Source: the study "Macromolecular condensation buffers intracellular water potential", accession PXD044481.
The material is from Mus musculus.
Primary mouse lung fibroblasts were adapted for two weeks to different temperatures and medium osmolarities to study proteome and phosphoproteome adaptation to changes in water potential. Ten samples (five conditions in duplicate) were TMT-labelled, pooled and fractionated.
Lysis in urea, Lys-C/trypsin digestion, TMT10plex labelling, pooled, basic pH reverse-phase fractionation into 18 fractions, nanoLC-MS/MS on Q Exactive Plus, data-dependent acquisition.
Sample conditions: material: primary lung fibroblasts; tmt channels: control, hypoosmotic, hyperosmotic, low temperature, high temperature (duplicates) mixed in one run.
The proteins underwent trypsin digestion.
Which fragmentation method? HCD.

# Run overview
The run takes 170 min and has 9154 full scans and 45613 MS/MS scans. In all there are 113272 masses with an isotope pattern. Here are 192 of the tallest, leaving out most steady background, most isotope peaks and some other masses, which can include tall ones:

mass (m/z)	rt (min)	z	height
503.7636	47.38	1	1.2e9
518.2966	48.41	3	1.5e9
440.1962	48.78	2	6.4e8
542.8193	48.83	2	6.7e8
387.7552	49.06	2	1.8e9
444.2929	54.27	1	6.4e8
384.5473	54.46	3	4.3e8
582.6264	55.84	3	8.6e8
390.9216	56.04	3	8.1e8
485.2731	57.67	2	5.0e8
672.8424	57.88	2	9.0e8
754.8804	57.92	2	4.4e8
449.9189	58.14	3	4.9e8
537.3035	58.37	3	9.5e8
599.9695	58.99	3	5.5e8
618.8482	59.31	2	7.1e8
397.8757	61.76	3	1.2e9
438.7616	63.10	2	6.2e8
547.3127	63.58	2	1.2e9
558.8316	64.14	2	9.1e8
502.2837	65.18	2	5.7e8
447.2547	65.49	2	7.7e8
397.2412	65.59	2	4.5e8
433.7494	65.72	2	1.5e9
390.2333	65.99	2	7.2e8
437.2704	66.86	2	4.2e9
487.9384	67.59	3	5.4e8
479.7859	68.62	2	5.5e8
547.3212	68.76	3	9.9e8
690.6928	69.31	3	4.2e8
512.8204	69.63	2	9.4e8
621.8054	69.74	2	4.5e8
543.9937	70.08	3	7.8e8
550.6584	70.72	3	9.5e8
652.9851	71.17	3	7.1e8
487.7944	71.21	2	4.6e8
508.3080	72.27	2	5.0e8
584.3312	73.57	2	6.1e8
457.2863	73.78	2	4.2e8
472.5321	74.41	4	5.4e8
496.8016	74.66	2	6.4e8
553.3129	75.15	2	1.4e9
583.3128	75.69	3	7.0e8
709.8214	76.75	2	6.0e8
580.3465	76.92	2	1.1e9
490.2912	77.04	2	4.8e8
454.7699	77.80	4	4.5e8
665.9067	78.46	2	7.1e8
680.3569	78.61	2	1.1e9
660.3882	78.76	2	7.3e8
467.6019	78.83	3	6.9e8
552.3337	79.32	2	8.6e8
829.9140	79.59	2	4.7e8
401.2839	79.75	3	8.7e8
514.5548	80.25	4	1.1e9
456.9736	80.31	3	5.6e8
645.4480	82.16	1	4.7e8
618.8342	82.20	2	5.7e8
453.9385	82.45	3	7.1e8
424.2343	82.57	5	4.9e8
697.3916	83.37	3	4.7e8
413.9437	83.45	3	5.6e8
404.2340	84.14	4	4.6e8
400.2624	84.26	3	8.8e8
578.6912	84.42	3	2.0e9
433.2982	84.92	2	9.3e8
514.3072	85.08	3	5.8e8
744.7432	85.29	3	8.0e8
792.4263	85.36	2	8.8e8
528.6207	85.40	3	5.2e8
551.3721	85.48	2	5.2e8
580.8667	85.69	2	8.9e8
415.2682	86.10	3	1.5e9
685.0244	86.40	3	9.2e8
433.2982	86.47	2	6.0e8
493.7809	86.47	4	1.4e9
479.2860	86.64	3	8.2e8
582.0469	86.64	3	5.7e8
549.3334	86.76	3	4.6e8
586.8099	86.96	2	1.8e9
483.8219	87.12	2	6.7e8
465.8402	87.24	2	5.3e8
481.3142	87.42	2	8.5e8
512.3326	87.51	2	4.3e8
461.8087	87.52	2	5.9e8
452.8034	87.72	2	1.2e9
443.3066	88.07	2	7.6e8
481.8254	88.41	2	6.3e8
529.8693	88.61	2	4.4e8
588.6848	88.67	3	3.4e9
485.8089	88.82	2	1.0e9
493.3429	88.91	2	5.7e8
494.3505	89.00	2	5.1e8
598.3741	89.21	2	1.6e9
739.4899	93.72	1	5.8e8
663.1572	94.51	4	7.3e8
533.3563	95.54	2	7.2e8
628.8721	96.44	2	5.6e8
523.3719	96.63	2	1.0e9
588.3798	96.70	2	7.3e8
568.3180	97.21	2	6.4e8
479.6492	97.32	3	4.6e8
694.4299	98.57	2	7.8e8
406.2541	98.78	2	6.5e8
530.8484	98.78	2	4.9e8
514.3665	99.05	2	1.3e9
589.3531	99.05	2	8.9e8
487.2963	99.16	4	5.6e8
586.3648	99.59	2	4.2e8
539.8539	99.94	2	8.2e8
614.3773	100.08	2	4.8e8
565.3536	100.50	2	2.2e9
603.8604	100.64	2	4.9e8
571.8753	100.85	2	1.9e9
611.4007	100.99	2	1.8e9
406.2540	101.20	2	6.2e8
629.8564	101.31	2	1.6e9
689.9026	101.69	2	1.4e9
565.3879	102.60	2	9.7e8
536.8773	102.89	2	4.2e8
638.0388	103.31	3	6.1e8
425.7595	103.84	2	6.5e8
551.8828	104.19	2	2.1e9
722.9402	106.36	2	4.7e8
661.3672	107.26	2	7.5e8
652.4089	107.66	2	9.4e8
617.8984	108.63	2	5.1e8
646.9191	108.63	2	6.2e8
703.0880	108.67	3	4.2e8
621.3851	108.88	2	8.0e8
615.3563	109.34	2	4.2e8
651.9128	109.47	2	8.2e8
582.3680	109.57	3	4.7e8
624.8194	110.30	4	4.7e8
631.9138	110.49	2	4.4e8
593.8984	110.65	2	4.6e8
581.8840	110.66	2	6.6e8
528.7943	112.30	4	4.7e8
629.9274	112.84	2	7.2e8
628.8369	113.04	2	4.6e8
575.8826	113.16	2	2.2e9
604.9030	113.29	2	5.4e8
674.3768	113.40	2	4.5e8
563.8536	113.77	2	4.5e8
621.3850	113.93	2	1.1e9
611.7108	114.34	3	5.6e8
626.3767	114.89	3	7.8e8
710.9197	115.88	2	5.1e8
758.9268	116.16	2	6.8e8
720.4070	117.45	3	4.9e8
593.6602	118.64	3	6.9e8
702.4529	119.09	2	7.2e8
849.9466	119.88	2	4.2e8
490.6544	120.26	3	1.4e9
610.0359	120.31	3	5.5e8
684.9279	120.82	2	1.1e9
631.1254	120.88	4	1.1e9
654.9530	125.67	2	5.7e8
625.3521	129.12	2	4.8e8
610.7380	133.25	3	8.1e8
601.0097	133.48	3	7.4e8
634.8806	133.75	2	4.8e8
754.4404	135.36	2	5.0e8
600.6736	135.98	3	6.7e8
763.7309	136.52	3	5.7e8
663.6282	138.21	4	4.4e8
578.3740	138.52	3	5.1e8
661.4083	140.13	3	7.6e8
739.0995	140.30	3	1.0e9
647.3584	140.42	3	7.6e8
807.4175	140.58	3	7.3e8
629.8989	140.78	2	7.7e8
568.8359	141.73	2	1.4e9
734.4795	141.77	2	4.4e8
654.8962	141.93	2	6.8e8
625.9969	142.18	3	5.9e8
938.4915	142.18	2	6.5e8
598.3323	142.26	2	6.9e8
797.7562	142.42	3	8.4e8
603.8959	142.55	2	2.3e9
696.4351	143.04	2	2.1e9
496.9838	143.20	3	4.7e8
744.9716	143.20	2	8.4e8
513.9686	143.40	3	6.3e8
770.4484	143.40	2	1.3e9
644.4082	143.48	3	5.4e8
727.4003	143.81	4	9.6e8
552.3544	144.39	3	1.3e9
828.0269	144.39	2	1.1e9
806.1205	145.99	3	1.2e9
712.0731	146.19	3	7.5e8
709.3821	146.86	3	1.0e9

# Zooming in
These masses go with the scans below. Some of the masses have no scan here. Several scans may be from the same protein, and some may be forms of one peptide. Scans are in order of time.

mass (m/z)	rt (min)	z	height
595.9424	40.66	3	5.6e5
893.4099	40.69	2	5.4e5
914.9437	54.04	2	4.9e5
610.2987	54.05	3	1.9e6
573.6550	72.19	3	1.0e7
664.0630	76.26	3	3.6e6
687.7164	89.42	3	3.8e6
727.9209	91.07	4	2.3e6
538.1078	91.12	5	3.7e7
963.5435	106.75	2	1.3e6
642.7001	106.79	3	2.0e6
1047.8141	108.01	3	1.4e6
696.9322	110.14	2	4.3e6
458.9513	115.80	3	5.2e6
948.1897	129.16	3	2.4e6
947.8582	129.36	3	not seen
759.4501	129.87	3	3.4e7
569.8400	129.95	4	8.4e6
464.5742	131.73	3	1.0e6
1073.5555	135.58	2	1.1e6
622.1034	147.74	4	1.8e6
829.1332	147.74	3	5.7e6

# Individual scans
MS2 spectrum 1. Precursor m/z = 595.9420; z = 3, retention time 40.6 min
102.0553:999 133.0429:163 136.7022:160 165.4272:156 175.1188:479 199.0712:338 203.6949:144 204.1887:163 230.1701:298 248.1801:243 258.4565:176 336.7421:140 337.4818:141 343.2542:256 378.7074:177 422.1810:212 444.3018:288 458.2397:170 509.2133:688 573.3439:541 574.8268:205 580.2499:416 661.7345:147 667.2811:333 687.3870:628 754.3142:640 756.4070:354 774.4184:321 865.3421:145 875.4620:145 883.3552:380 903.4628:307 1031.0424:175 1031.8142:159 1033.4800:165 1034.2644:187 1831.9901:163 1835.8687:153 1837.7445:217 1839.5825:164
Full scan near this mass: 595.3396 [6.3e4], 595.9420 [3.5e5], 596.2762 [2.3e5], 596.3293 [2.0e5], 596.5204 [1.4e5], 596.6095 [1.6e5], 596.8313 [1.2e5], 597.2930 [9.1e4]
Sequence: [TMT6plex]-LTENSEESSASC[Carbamidomethyl]SR
Probability correct: 99%
Fragment annotation:
102.0553: imm. E
133.0429: imm. C(cam)
175.1188: y1
230.1701: whole tag
343.2542: b1
422.1810: y3
444.3018: b2
509.2133: y4
573.3439: b3
580.2499: y5
667.2811: y6
687.3870: b4
754.3142: y7
756.4070: b5-18
774.4184: b5
865.3421: y8-18
875.4620: a6
883.3552: y8
903.4628: b6

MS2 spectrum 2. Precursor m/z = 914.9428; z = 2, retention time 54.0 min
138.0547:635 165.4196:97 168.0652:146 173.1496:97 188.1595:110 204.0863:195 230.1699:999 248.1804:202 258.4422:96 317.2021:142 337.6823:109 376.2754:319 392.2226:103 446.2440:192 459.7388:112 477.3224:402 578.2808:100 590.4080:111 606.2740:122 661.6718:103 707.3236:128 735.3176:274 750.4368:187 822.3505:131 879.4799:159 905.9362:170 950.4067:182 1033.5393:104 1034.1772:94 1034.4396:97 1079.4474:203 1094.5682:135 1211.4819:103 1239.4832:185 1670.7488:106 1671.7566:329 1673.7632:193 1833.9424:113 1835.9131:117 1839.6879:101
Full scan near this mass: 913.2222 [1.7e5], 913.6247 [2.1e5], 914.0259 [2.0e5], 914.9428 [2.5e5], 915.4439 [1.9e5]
Sequence: [TMT6plex]-SEC[Carbamidomethyl]ESQEC[Carbamidomethyl]ITK[TMT6plex]
Probability correct: 99%
Fragment annotation:
230.1699: whole tag
317.2021: b1
376.2754: y1
446.2440: b2
477.3224: y2
578.2808: a3
590.4080: y3
606.2740: b3
707.3236: a4
735.3176: b4
750.4368: y4
822.3505: b5
879.4799: y5
905.9362: prec-18(2+)
950.4067: b6
1079.4474: b7
1094.5682: y7
1211.4819: a8
1239.4832: b8

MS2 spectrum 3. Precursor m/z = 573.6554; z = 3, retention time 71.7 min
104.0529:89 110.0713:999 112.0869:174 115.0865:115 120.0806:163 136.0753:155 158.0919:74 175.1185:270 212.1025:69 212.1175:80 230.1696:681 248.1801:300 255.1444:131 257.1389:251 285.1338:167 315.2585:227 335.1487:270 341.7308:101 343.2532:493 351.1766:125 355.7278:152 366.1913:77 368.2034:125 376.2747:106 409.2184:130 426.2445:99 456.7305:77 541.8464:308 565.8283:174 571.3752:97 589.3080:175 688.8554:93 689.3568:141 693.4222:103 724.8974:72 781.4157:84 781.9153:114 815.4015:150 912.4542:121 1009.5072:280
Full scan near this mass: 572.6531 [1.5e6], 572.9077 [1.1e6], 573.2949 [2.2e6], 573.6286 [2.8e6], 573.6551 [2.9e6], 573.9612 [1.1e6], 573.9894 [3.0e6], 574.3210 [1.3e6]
Sequence: [TMT6plex]-IPNRPPPEYPGPR
Probability correct: 99%
Fragment annotation:
112.0869: imm. R-17
136.0753: imm. Y
158.0919: y1-17
175.1185: y1
230.1696: whole tag
255.1444: y2-17
315.2585: a1
343.2532: b1
355.7278: b4(2+)
368.2034: internal-PNR
409.2184: y4-17
426.2445: y4
456.7305: y8(2+)
565.8283: b8(2+)
589.3080: y5
688.8554: y12(2+)
689.3568: y12(2+) isotope
693.4222: b4-17
815.4015: y7
912.4542: y8
1009.5072: y9

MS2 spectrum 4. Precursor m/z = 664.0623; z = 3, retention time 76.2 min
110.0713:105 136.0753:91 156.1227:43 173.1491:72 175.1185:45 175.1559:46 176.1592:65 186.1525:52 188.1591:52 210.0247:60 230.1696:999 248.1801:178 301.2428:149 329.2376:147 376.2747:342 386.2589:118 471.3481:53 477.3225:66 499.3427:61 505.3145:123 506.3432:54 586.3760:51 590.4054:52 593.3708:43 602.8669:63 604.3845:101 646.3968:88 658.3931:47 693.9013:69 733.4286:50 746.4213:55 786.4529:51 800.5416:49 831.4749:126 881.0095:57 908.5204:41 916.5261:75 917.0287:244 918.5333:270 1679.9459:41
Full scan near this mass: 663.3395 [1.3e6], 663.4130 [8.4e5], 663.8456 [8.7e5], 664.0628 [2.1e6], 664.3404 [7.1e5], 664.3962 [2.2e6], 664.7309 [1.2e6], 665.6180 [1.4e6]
Sequence: [TMT6plex]-VGISAENK[TMT6plex]EVEK[TMT6plex]
Probability correct: 99%
Fragment annotation:
230.1696: whole tag
301.2428: a1
329.2376: b1
376.2747: y1
386.2589: b2
471.3481: a3
499.3427: b3
505.3145: y2
586.3760: b4
602.8669: y6(2+)
604.3845: y3
658.3931: prec-17(3+)
693.9013: b9(2+)
733.4286: y4
746.4213: y9(2+)
786.4529: b6
831.4749: y11(2+)

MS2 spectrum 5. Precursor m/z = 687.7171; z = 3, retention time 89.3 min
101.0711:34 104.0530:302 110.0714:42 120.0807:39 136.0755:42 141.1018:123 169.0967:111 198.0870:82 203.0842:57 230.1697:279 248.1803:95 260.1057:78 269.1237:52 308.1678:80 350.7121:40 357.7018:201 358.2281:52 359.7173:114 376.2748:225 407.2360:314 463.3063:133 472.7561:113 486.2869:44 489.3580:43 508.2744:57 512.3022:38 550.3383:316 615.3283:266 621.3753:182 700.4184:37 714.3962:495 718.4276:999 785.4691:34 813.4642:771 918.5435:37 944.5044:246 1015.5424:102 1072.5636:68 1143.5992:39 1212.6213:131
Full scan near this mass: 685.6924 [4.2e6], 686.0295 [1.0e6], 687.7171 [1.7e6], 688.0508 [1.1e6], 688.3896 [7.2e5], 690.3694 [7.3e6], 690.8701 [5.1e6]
Sequence: [TMT6plex]-QQEVVMAGASLPASSK[TMT6plex]
Probability correct: 99%
Fragment annotation:
101.0711: imm. Q
104.0530: imm. M
141.1018: internal-PA-28
169.0967: internal-PA
203.0842: internal-MA
230.1697: whole tag
260.1057: internal-MAG
350.7121: y5-18(2+)
358.2281: b1
359.7173: y5(2+)
376.2748: y1
463.3063: y2
486.2869: b2
550.3383: y3
615.3283: b3
621.3753: y4
700.4184: y5-18
714.3962: b4
718.4276: y5
785.4691: a5
813.4642: b5
918.5435: y7
944.5044: b6
1015.5424: b7
1072.5636: b8
1143.5992: b9
1212.6213: b10-18

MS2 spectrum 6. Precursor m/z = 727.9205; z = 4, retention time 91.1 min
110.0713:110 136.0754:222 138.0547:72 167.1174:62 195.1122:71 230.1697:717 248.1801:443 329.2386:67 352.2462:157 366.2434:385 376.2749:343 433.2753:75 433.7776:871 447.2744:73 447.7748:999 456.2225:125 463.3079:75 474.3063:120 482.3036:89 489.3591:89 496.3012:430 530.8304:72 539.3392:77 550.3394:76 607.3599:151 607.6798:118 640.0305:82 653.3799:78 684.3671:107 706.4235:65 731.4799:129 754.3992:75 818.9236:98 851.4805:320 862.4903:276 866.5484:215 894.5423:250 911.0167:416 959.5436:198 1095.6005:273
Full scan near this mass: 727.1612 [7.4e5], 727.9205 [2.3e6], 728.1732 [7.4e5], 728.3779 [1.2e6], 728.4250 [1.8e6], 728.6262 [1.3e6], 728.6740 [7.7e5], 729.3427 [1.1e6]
Sequence: [TMT6plex]-K[TMT6plex]GSYPPPPSSK[TMT6plex]PFPTNYK[TMT6plex]
Probability correct: 99%
Fragment annotation:
136.0754: imm. Y
167.1174: internal-PP-28
195.1122: internal-PP
230.1697: whole tag
366.2434: b3(2+)
376.2749: y1
447.7748: b4(2+)
496.3012: b5(2+)
539.3392: y2
607.6798: y12(3+)
640.0305: y13(3+)
653.3799: y3
731.4799: b3
851.4805: y5
862.4903: y11(2+)
866.5484: a4
894.5423: b4
911.0167: y12(2+)
959.5436: y13(2+)
1095.6005: y7

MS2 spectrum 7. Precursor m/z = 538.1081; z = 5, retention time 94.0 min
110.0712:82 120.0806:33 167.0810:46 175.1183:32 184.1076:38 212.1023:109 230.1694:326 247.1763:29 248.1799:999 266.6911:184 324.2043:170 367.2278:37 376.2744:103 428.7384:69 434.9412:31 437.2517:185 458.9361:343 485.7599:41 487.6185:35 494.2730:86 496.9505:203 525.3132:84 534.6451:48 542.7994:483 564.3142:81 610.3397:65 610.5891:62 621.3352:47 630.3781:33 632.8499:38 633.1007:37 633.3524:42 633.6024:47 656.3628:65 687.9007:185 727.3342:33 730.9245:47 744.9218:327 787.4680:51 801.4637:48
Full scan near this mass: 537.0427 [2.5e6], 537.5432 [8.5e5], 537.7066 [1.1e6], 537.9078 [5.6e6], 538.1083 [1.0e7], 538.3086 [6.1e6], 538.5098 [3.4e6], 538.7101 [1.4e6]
Sequence: no peptide assigned

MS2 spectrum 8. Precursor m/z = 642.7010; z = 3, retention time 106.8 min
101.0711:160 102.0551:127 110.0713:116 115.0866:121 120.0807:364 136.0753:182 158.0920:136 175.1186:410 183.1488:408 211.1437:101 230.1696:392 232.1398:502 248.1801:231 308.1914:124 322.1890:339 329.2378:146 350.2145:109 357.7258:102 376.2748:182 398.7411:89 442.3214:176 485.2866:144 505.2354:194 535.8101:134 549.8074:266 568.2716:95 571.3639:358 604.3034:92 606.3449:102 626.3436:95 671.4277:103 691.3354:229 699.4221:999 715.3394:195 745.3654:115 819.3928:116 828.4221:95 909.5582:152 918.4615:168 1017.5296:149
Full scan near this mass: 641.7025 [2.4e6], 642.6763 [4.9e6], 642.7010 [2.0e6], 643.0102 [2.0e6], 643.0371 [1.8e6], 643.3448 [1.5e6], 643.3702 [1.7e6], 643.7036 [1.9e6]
Sequence: [TMT6plex]-VLEQPIVVQSVGTDGR
Probability correct: 99%
Fragment annotation:
101.0711: imm. Q
102.0551: imm. E
158.0920: y1-17
175.1186: y1
183.1488: internal-PI-28
211.1437: internal-PI
230.1696: whole tag
232.1398: y2
329.2378: b1
442.3214: b2
505.2354: y5
571.3639: b3
604.3034: y6
671.4277: a4
691.3354: y7
699.4221: b4
819.3928: y8
909.5582: b6
918.4615: y9
1017.5296: y10

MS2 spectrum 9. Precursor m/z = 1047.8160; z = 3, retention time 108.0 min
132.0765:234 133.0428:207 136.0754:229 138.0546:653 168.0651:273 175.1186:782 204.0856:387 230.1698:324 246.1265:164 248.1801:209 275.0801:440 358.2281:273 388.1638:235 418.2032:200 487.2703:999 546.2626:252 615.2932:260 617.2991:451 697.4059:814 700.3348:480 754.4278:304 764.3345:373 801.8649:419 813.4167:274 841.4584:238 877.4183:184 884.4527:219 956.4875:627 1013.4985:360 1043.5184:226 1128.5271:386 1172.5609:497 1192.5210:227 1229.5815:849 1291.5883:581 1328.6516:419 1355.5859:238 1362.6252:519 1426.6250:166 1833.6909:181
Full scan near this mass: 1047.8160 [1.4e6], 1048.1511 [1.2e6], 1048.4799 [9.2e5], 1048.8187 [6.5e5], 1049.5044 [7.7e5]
Sequence: [TMT6plex]-QEPLGSDSEGVNC[Carbamidomethyl]LAYDEAIM[Oxidation]AQQDR
Probability correct: 99%
Fragment annotation:
133.0428: imm. C(cam)
136.0754: imm. Y
175.1186: y1
230.1698: whole tag
275.0801: internal-NC[Carbamidomethyl]
358.2281: b1
388.1638: internal-NC[Carbamidomethyl]L
418.2032: y3
487.2703: b2
546.2626: y4
617.2991: y5
697.4059: b4
700.3348: y6-64
754.4278: b5
764.3345: y6
813.4167: y7-64
841.4584: b6
877.4183: y7
884.4527: y8-64
956.4875: b7
1013.4985: y9-64
1043.5184: b8
1128.5271: y10-64
1172.5609: b9
1192.5210: y10
1229.5815: b10
1291.5883: y11-64
1328.6516: b11
1355.5859: y11
1362.6252: y12-64
1426.6250: y12

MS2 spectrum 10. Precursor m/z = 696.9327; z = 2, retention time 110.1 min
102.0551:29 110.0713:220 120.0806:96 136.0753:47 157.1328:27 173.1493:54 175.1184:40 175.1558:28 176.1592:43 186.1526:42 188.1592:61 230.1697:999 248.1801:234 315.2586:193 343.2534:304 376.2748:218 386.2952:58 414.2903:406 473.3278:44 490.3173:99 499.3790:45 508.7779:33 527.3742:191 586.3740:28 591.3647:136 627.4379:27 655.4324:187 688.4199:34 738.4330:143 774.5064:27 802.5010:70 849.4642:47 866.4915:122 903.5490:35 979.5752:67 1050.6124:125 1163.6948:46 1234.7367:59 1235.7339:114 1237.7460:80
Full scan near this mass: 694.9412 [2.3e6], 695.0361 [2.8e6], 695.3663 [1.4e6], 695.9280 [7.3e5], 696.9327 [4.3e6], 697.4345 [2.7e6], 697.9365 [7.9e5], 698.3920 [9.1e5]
Sequence: [TMT6plex]-LAIQFTNK[TMT6plex]
Probability correct: 99%
Fragment annotation:
120.0806: imm. F
230.1697: whole tag
315.2586: a1
343.2534: b1
376.2748: y1
386.2952: a2
414.2903: b2
490.3173: y2
499.3790: a3
527.3742: b3
591.3647: y3
627.4379: a4
655.4324: b4
688.4199: prec-17(2+)
738.4330: y4
774.5064: a5
802.5010: b5
849.4642: y5-17
866.4915: y5
903.5490: b6
979.5752: y6
1050.6124: y7

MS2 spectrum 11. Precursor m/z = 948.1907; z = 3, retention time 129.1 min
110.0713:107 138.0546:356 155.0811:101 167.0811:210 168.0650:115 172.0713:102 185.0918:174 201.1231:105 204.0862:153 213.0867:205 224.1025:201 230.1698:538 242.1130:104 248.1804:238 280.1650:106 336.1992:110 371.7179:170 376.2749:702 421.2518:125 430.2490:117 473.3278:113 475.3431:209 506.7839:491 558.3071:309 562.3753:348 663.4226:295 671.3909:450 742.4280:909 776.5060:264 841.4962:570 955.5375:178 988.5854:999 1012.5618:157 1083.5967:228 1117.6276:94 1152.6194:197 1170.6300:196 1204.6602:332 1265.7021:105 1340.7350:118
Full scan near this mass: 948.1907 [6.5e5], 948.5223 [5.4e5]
Sequence: [TMT6plex]-AEQLAVNGASLGPSISEPDLTSVK[TMT6plex] at M+1
Probability correct: 99%
Fragment annotation:
155.0811: internal-GP
167.0811: internal-PS-18
172.0713: internal-NG
185.0918: internal-PS
201.1231: internal-SL
213.0867: internal-PD
224.1025: internal-GPS-18
230.1698: whole tag
242.1130: internal-GPS
376.2749: y1
430.2490: b2
475.3431: y2
558.3071: b3
562.3753: y3
663.4226: y4
671.3909: b4
742.4280: b5
776.5060: y5
841.4962: b6
955.5375: b7
988.5854: y7
1012.5618: b8
1083.5967: b9
1117.6276: y8
1152.6194: b10-18
1170.6300: b10
1204.6602: y9
1265.7021: b11-18
1340.7350: b12

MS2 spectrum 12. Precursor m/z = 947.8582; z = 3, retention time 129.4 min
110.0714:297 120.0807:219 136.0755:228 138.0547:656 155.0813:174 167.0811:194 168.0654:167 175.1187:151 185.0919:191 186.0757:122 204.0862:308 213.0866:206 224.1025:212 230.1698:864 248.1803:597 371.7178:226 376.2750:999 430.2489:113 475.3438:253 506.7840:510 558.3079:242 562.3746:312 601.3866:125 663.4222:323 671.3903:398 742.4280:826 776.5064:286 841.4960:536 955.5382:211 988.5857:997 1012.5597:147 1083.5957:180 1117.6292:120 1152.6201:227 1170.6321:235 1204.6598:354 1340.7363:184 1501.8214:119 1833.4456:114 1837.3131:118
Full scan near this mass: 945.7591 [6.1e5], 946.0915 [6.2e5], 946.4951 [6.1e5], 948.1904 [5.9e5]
Sequence: [TMT6plex]-AEQLAVNGASLGPSISEPDLTSVK[TMT6plex]
Probability correct: 99%
Fragment annotation:
155.0813: internal-GP
167.0811: internal-PS-18
185.0919: internal-PS
213.0866: internal-PD
230.1698: whole tag
376.2750: y1
430.2489: b2
475.3438: y2
558.3079: b3
562.3746: y3
663.4222: y4
671.3903: b4
742.4280: b5
776.5064: y5
841.4960: b6
955.5382: b7
988.5857: y7
1012.5597: b8
1083.5957: b9
1117.6292: y8
1152.6201: b10-18
1170.6321: b10
1204.6598: y9
1340.7363: b12
1501.8214: y12

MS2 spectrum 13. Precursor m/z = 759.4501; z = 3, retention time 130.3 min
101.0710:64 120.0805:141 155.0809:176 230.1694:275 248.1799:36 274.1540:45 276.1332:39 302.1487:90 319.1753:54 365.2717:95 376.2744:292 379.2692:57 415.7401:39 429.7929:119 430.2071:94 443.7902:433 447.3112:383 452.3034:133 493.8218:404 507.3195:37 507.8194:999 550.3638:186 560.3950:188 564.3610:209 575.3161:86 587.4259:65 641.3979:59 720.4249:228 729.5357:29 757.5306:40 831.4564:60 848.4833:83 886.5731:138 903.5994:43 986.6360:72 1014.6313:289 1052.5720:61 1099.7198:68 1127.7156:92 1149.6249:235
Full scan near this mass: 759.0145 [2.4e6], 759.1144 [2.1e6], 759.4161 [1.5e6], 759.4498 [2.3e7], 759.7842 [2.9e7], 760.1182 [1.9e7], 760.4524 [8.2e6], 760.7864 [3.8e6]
Sequence: [TMT6plex]-K[TMT6plex]GLEQIPGFQC[Carbamidomethyl]LAK[TMT6plex]
Probability correct: 99%
Fragment annotation:
101.0710: imm. Q
120.0805: imm. F
155.0809: internal-PG
230.1694: whole tag
276.1332: internal-FQ
302.1487: internal-PGF
376.2744: y1
379.2692: b3(2+)
430.2071: internal-PGFQ
443.7902: b4(2+)
447.3112: y2
507.8194: b5(2+)
560.3950: y3
564.3610: b6(2+)
575.3161: y8(2+)
587.4259: b1
641.3979: b8(2+)
720.4249: y4
729.5357: a3
757.5306: b3
831.4564: y5-17
848.4833: y5
886.5731: b4
986.6360: a5
1014.6313: b5
1052.5720: y7
1099.7198: a6
1127.7156: b6
1149.6249: y8

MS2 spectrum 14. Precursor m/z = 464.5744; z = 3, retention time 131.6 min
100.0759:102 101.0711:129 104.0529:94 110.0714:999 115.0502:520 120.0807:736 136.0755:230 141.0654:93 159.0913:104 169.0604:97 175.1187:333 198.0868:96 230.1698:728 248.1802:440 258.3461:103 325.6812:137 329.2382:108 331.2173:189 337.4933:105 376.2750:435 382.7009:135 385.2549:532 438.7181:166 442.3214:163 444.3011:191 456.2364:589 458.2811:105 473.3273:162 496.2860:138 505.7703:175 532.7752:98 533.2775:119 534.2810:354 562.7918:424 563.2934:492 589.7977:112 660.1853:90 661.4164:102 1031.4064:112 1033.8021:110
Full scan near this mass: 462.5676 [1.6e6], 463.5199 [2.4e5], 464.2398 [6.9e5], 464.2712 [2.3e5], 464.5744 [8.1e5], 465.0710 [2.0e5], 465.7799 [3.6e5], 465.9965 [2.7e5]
Sequence: no reliable match

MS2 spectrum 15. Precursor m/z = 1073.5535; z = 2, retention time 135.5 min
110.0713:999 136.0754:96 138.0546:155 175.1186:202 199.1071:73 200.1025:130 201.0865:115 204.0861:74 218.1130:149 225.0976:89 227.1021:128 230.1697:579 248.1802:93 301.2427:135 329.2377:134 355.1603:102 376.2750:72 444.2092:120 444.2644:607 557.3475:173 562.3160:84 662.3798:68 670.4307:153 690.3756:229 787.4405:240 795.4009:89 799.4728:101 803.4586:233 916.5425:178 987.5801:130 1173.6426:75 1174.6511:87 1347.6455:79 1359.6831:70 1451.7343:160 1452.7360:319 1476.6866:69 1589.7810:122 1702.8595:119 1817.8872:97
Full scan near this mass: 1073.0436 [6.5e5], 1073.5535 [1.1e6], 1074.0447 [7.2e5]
Sequence: [TMT6plex]-VDILENQ[Deamidated]AMDVSNQLAR
Probability correct: 50%
Alternatives: [TMT6plex]-VDILEN[Deamidated]QAMDVSNQLAR (35%)
Fragment annotation for the leading candidate:
175.1186: y1
230.1697: whole tag
301.2427: a1
329.2377: b1
444.2644: b2
557.3475: b3
670.4307: b4
787.4405: y7
799.4728: b5
1347.6455: y12
1359.6831: b10
1476.6866: y13
1702.8595: y15
1817.8872: y16

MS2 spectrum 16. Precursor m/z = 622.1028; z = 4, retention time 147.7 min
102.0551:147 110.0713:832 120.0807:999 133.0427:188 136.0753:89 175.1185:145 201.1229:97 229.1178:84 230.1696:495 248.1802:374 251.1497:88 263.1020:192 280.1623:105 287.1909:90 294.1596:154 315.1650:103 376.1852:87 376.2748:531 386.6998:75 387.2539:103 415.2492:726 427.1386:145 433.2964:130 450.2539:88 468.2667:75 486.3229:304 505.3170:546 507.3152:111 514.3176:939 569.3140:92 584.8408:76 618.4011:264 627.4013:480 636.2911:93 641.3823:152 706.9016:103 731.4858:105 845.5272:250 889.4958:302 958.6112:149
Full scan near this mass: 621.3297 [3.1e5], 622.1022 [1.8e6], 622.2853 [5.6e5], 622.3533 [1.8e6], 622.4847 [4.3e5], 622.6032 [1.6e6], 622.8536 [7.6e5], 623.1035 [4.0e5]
Sequence: [TMT6plex]-GQVLFDLVC[Carbamidomethyl]EHLNLLEK[TMT6plex]
Probability correct: 99%
Fragment annotation:
102.0551: imm. E
110.0713: imm. H
120.0807: imm. F
133.0427: imm. C(cam)
201.1229: internal-DL-28
229.1178: internal-DL
230.1696: whole tag
251.1497: internal-HL
263.1020: internal-FD
287.1909: b1
376.1852: internal-LFD
376.2748: y1
387.2539: a2
415.2492: b2
427.1386: internal-C[Carbamidomethyl]EH
486.3229: a3
505.3170: y2
514.3176: b3
618.4011: y3
627.4013: b4
731.4858: y4
845.5272: y5
889.4958: b6
958.6112: y6

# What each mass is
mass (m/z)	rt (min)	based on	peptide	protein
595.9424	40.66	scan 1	[TMT6plex]-LTENSEESSASC[Carbamidomethyl]SR	Cwf19l2
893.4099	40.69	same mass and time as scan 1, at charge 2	[TMT6plex]-LTENSEESSASC[Carbamidomethyl]SR	Cwf19l2
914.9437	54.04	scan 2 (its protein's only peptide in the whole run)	[TMT6plex]-SEC[Carbamidomethyl]ESQEC[Carbamidomethyl]ITK[TMT6plex]	Lancl2 (rests on one peptide)
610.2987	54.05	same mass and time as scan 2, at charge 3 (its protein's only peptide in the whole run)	[TMT6plex]-SEC[Carbamidomethyl]ESQEC[Carbamidomethyl]ITK[TMT6plex]	Lancl2 (rests on one peptide)
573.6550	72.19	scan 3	[TMT6plex]-IPNRPPPEYPGPR	Ptpn14
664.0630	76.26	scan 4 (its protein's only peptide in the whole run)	[TMT6plex]-VGISAENK[TMT6plex]EVEK[TMT6plex]	Psme3ip1 (rests on one peptide)
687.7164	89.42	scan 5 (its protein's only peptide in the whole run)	[TMT6plex]-QQEVVMAGASLPASSK[TMT6plex]	Acbd3 (rests on one peptide)
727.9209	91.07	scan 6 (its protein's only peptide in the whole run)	[TMT6plex]-K[TMT6plex]GSYPPPPSSK[TMT6plex]PFPTNYK[TMT6plex]	Galc (rests on one peptide)
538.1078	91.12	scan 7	no label	-
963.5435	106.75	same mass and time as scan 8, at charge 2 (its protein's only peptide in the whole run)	[TMT6plex]-VLEQPIVVQSVGTDGR	Mrpl37 (rests on one peptide)
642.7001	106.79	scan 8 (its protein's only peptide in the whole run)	[TMT6plex]-VLEQPIVVQSVGTDGR	Mrpl37 (rests on one peptide)
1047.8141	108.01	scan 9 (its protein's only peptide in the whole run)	[TMT6plex]-QEPLGSDSEGVNC[Carbamidomethyl]LAYDEAIM[Oxidation]AQQDR	Otub1 (rests on one peptide)
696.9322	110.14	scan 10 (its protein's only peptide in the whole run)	[TMT6plex]-LAIQFTNK[TMT6plex]	Fastkd5 (rests on one peptide)
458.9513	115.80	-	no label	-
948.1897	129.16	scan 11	[TMT6plex]-AEQLAVNGASLGPSISEPDLTSVK[TMT6plex] at M+1	Ptpn14
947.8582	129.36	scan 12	[TMT6plex]-AEQLAVNGASLGPSISEPDLTSVK[TMT6plex]	Ptpn14
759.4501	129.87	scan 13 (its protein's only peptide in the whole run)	[TMT6plex]-K[TMT6plex]GLEQIPGFQC[Carbamidomethyl]LAK[TMT6plex]	Rbbp9 (rests on one peptide)
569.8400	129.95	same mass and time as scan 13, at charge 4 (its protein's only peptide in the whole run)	[TMT6plex]-K[TMT6plex]GLEQIPGFQC[Carbamidomethyl]LAK[TMT6plex]	Rbbp9 (rests on one peptide)
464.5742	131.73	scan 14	no label	-
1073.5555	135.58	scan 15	[TMT6plex]-VDILENQ[Deamidated]AMDVSNQLAR (site uncertain)	Gstm4
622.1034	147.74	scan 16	[TMT6plex]-GQVLFDLVC[Carbamidomethyl]EHLNLLEK[TMT6plex]	Epb41l1
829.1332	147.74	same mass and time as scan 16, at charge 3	[TMT6plex]-GQVLFDLVC[Carbamidomethyl]EHLNLLEK[TMT6plex]	Epb41l1

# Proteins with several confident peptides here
- Scans 3, 11 and 12: 2 peptides of Tyrosine-protein phosphatase non-receptor type 14 (Ptpn14, Q62130). These scans cover residues 746-758 and 796-819 of its 1189 residues.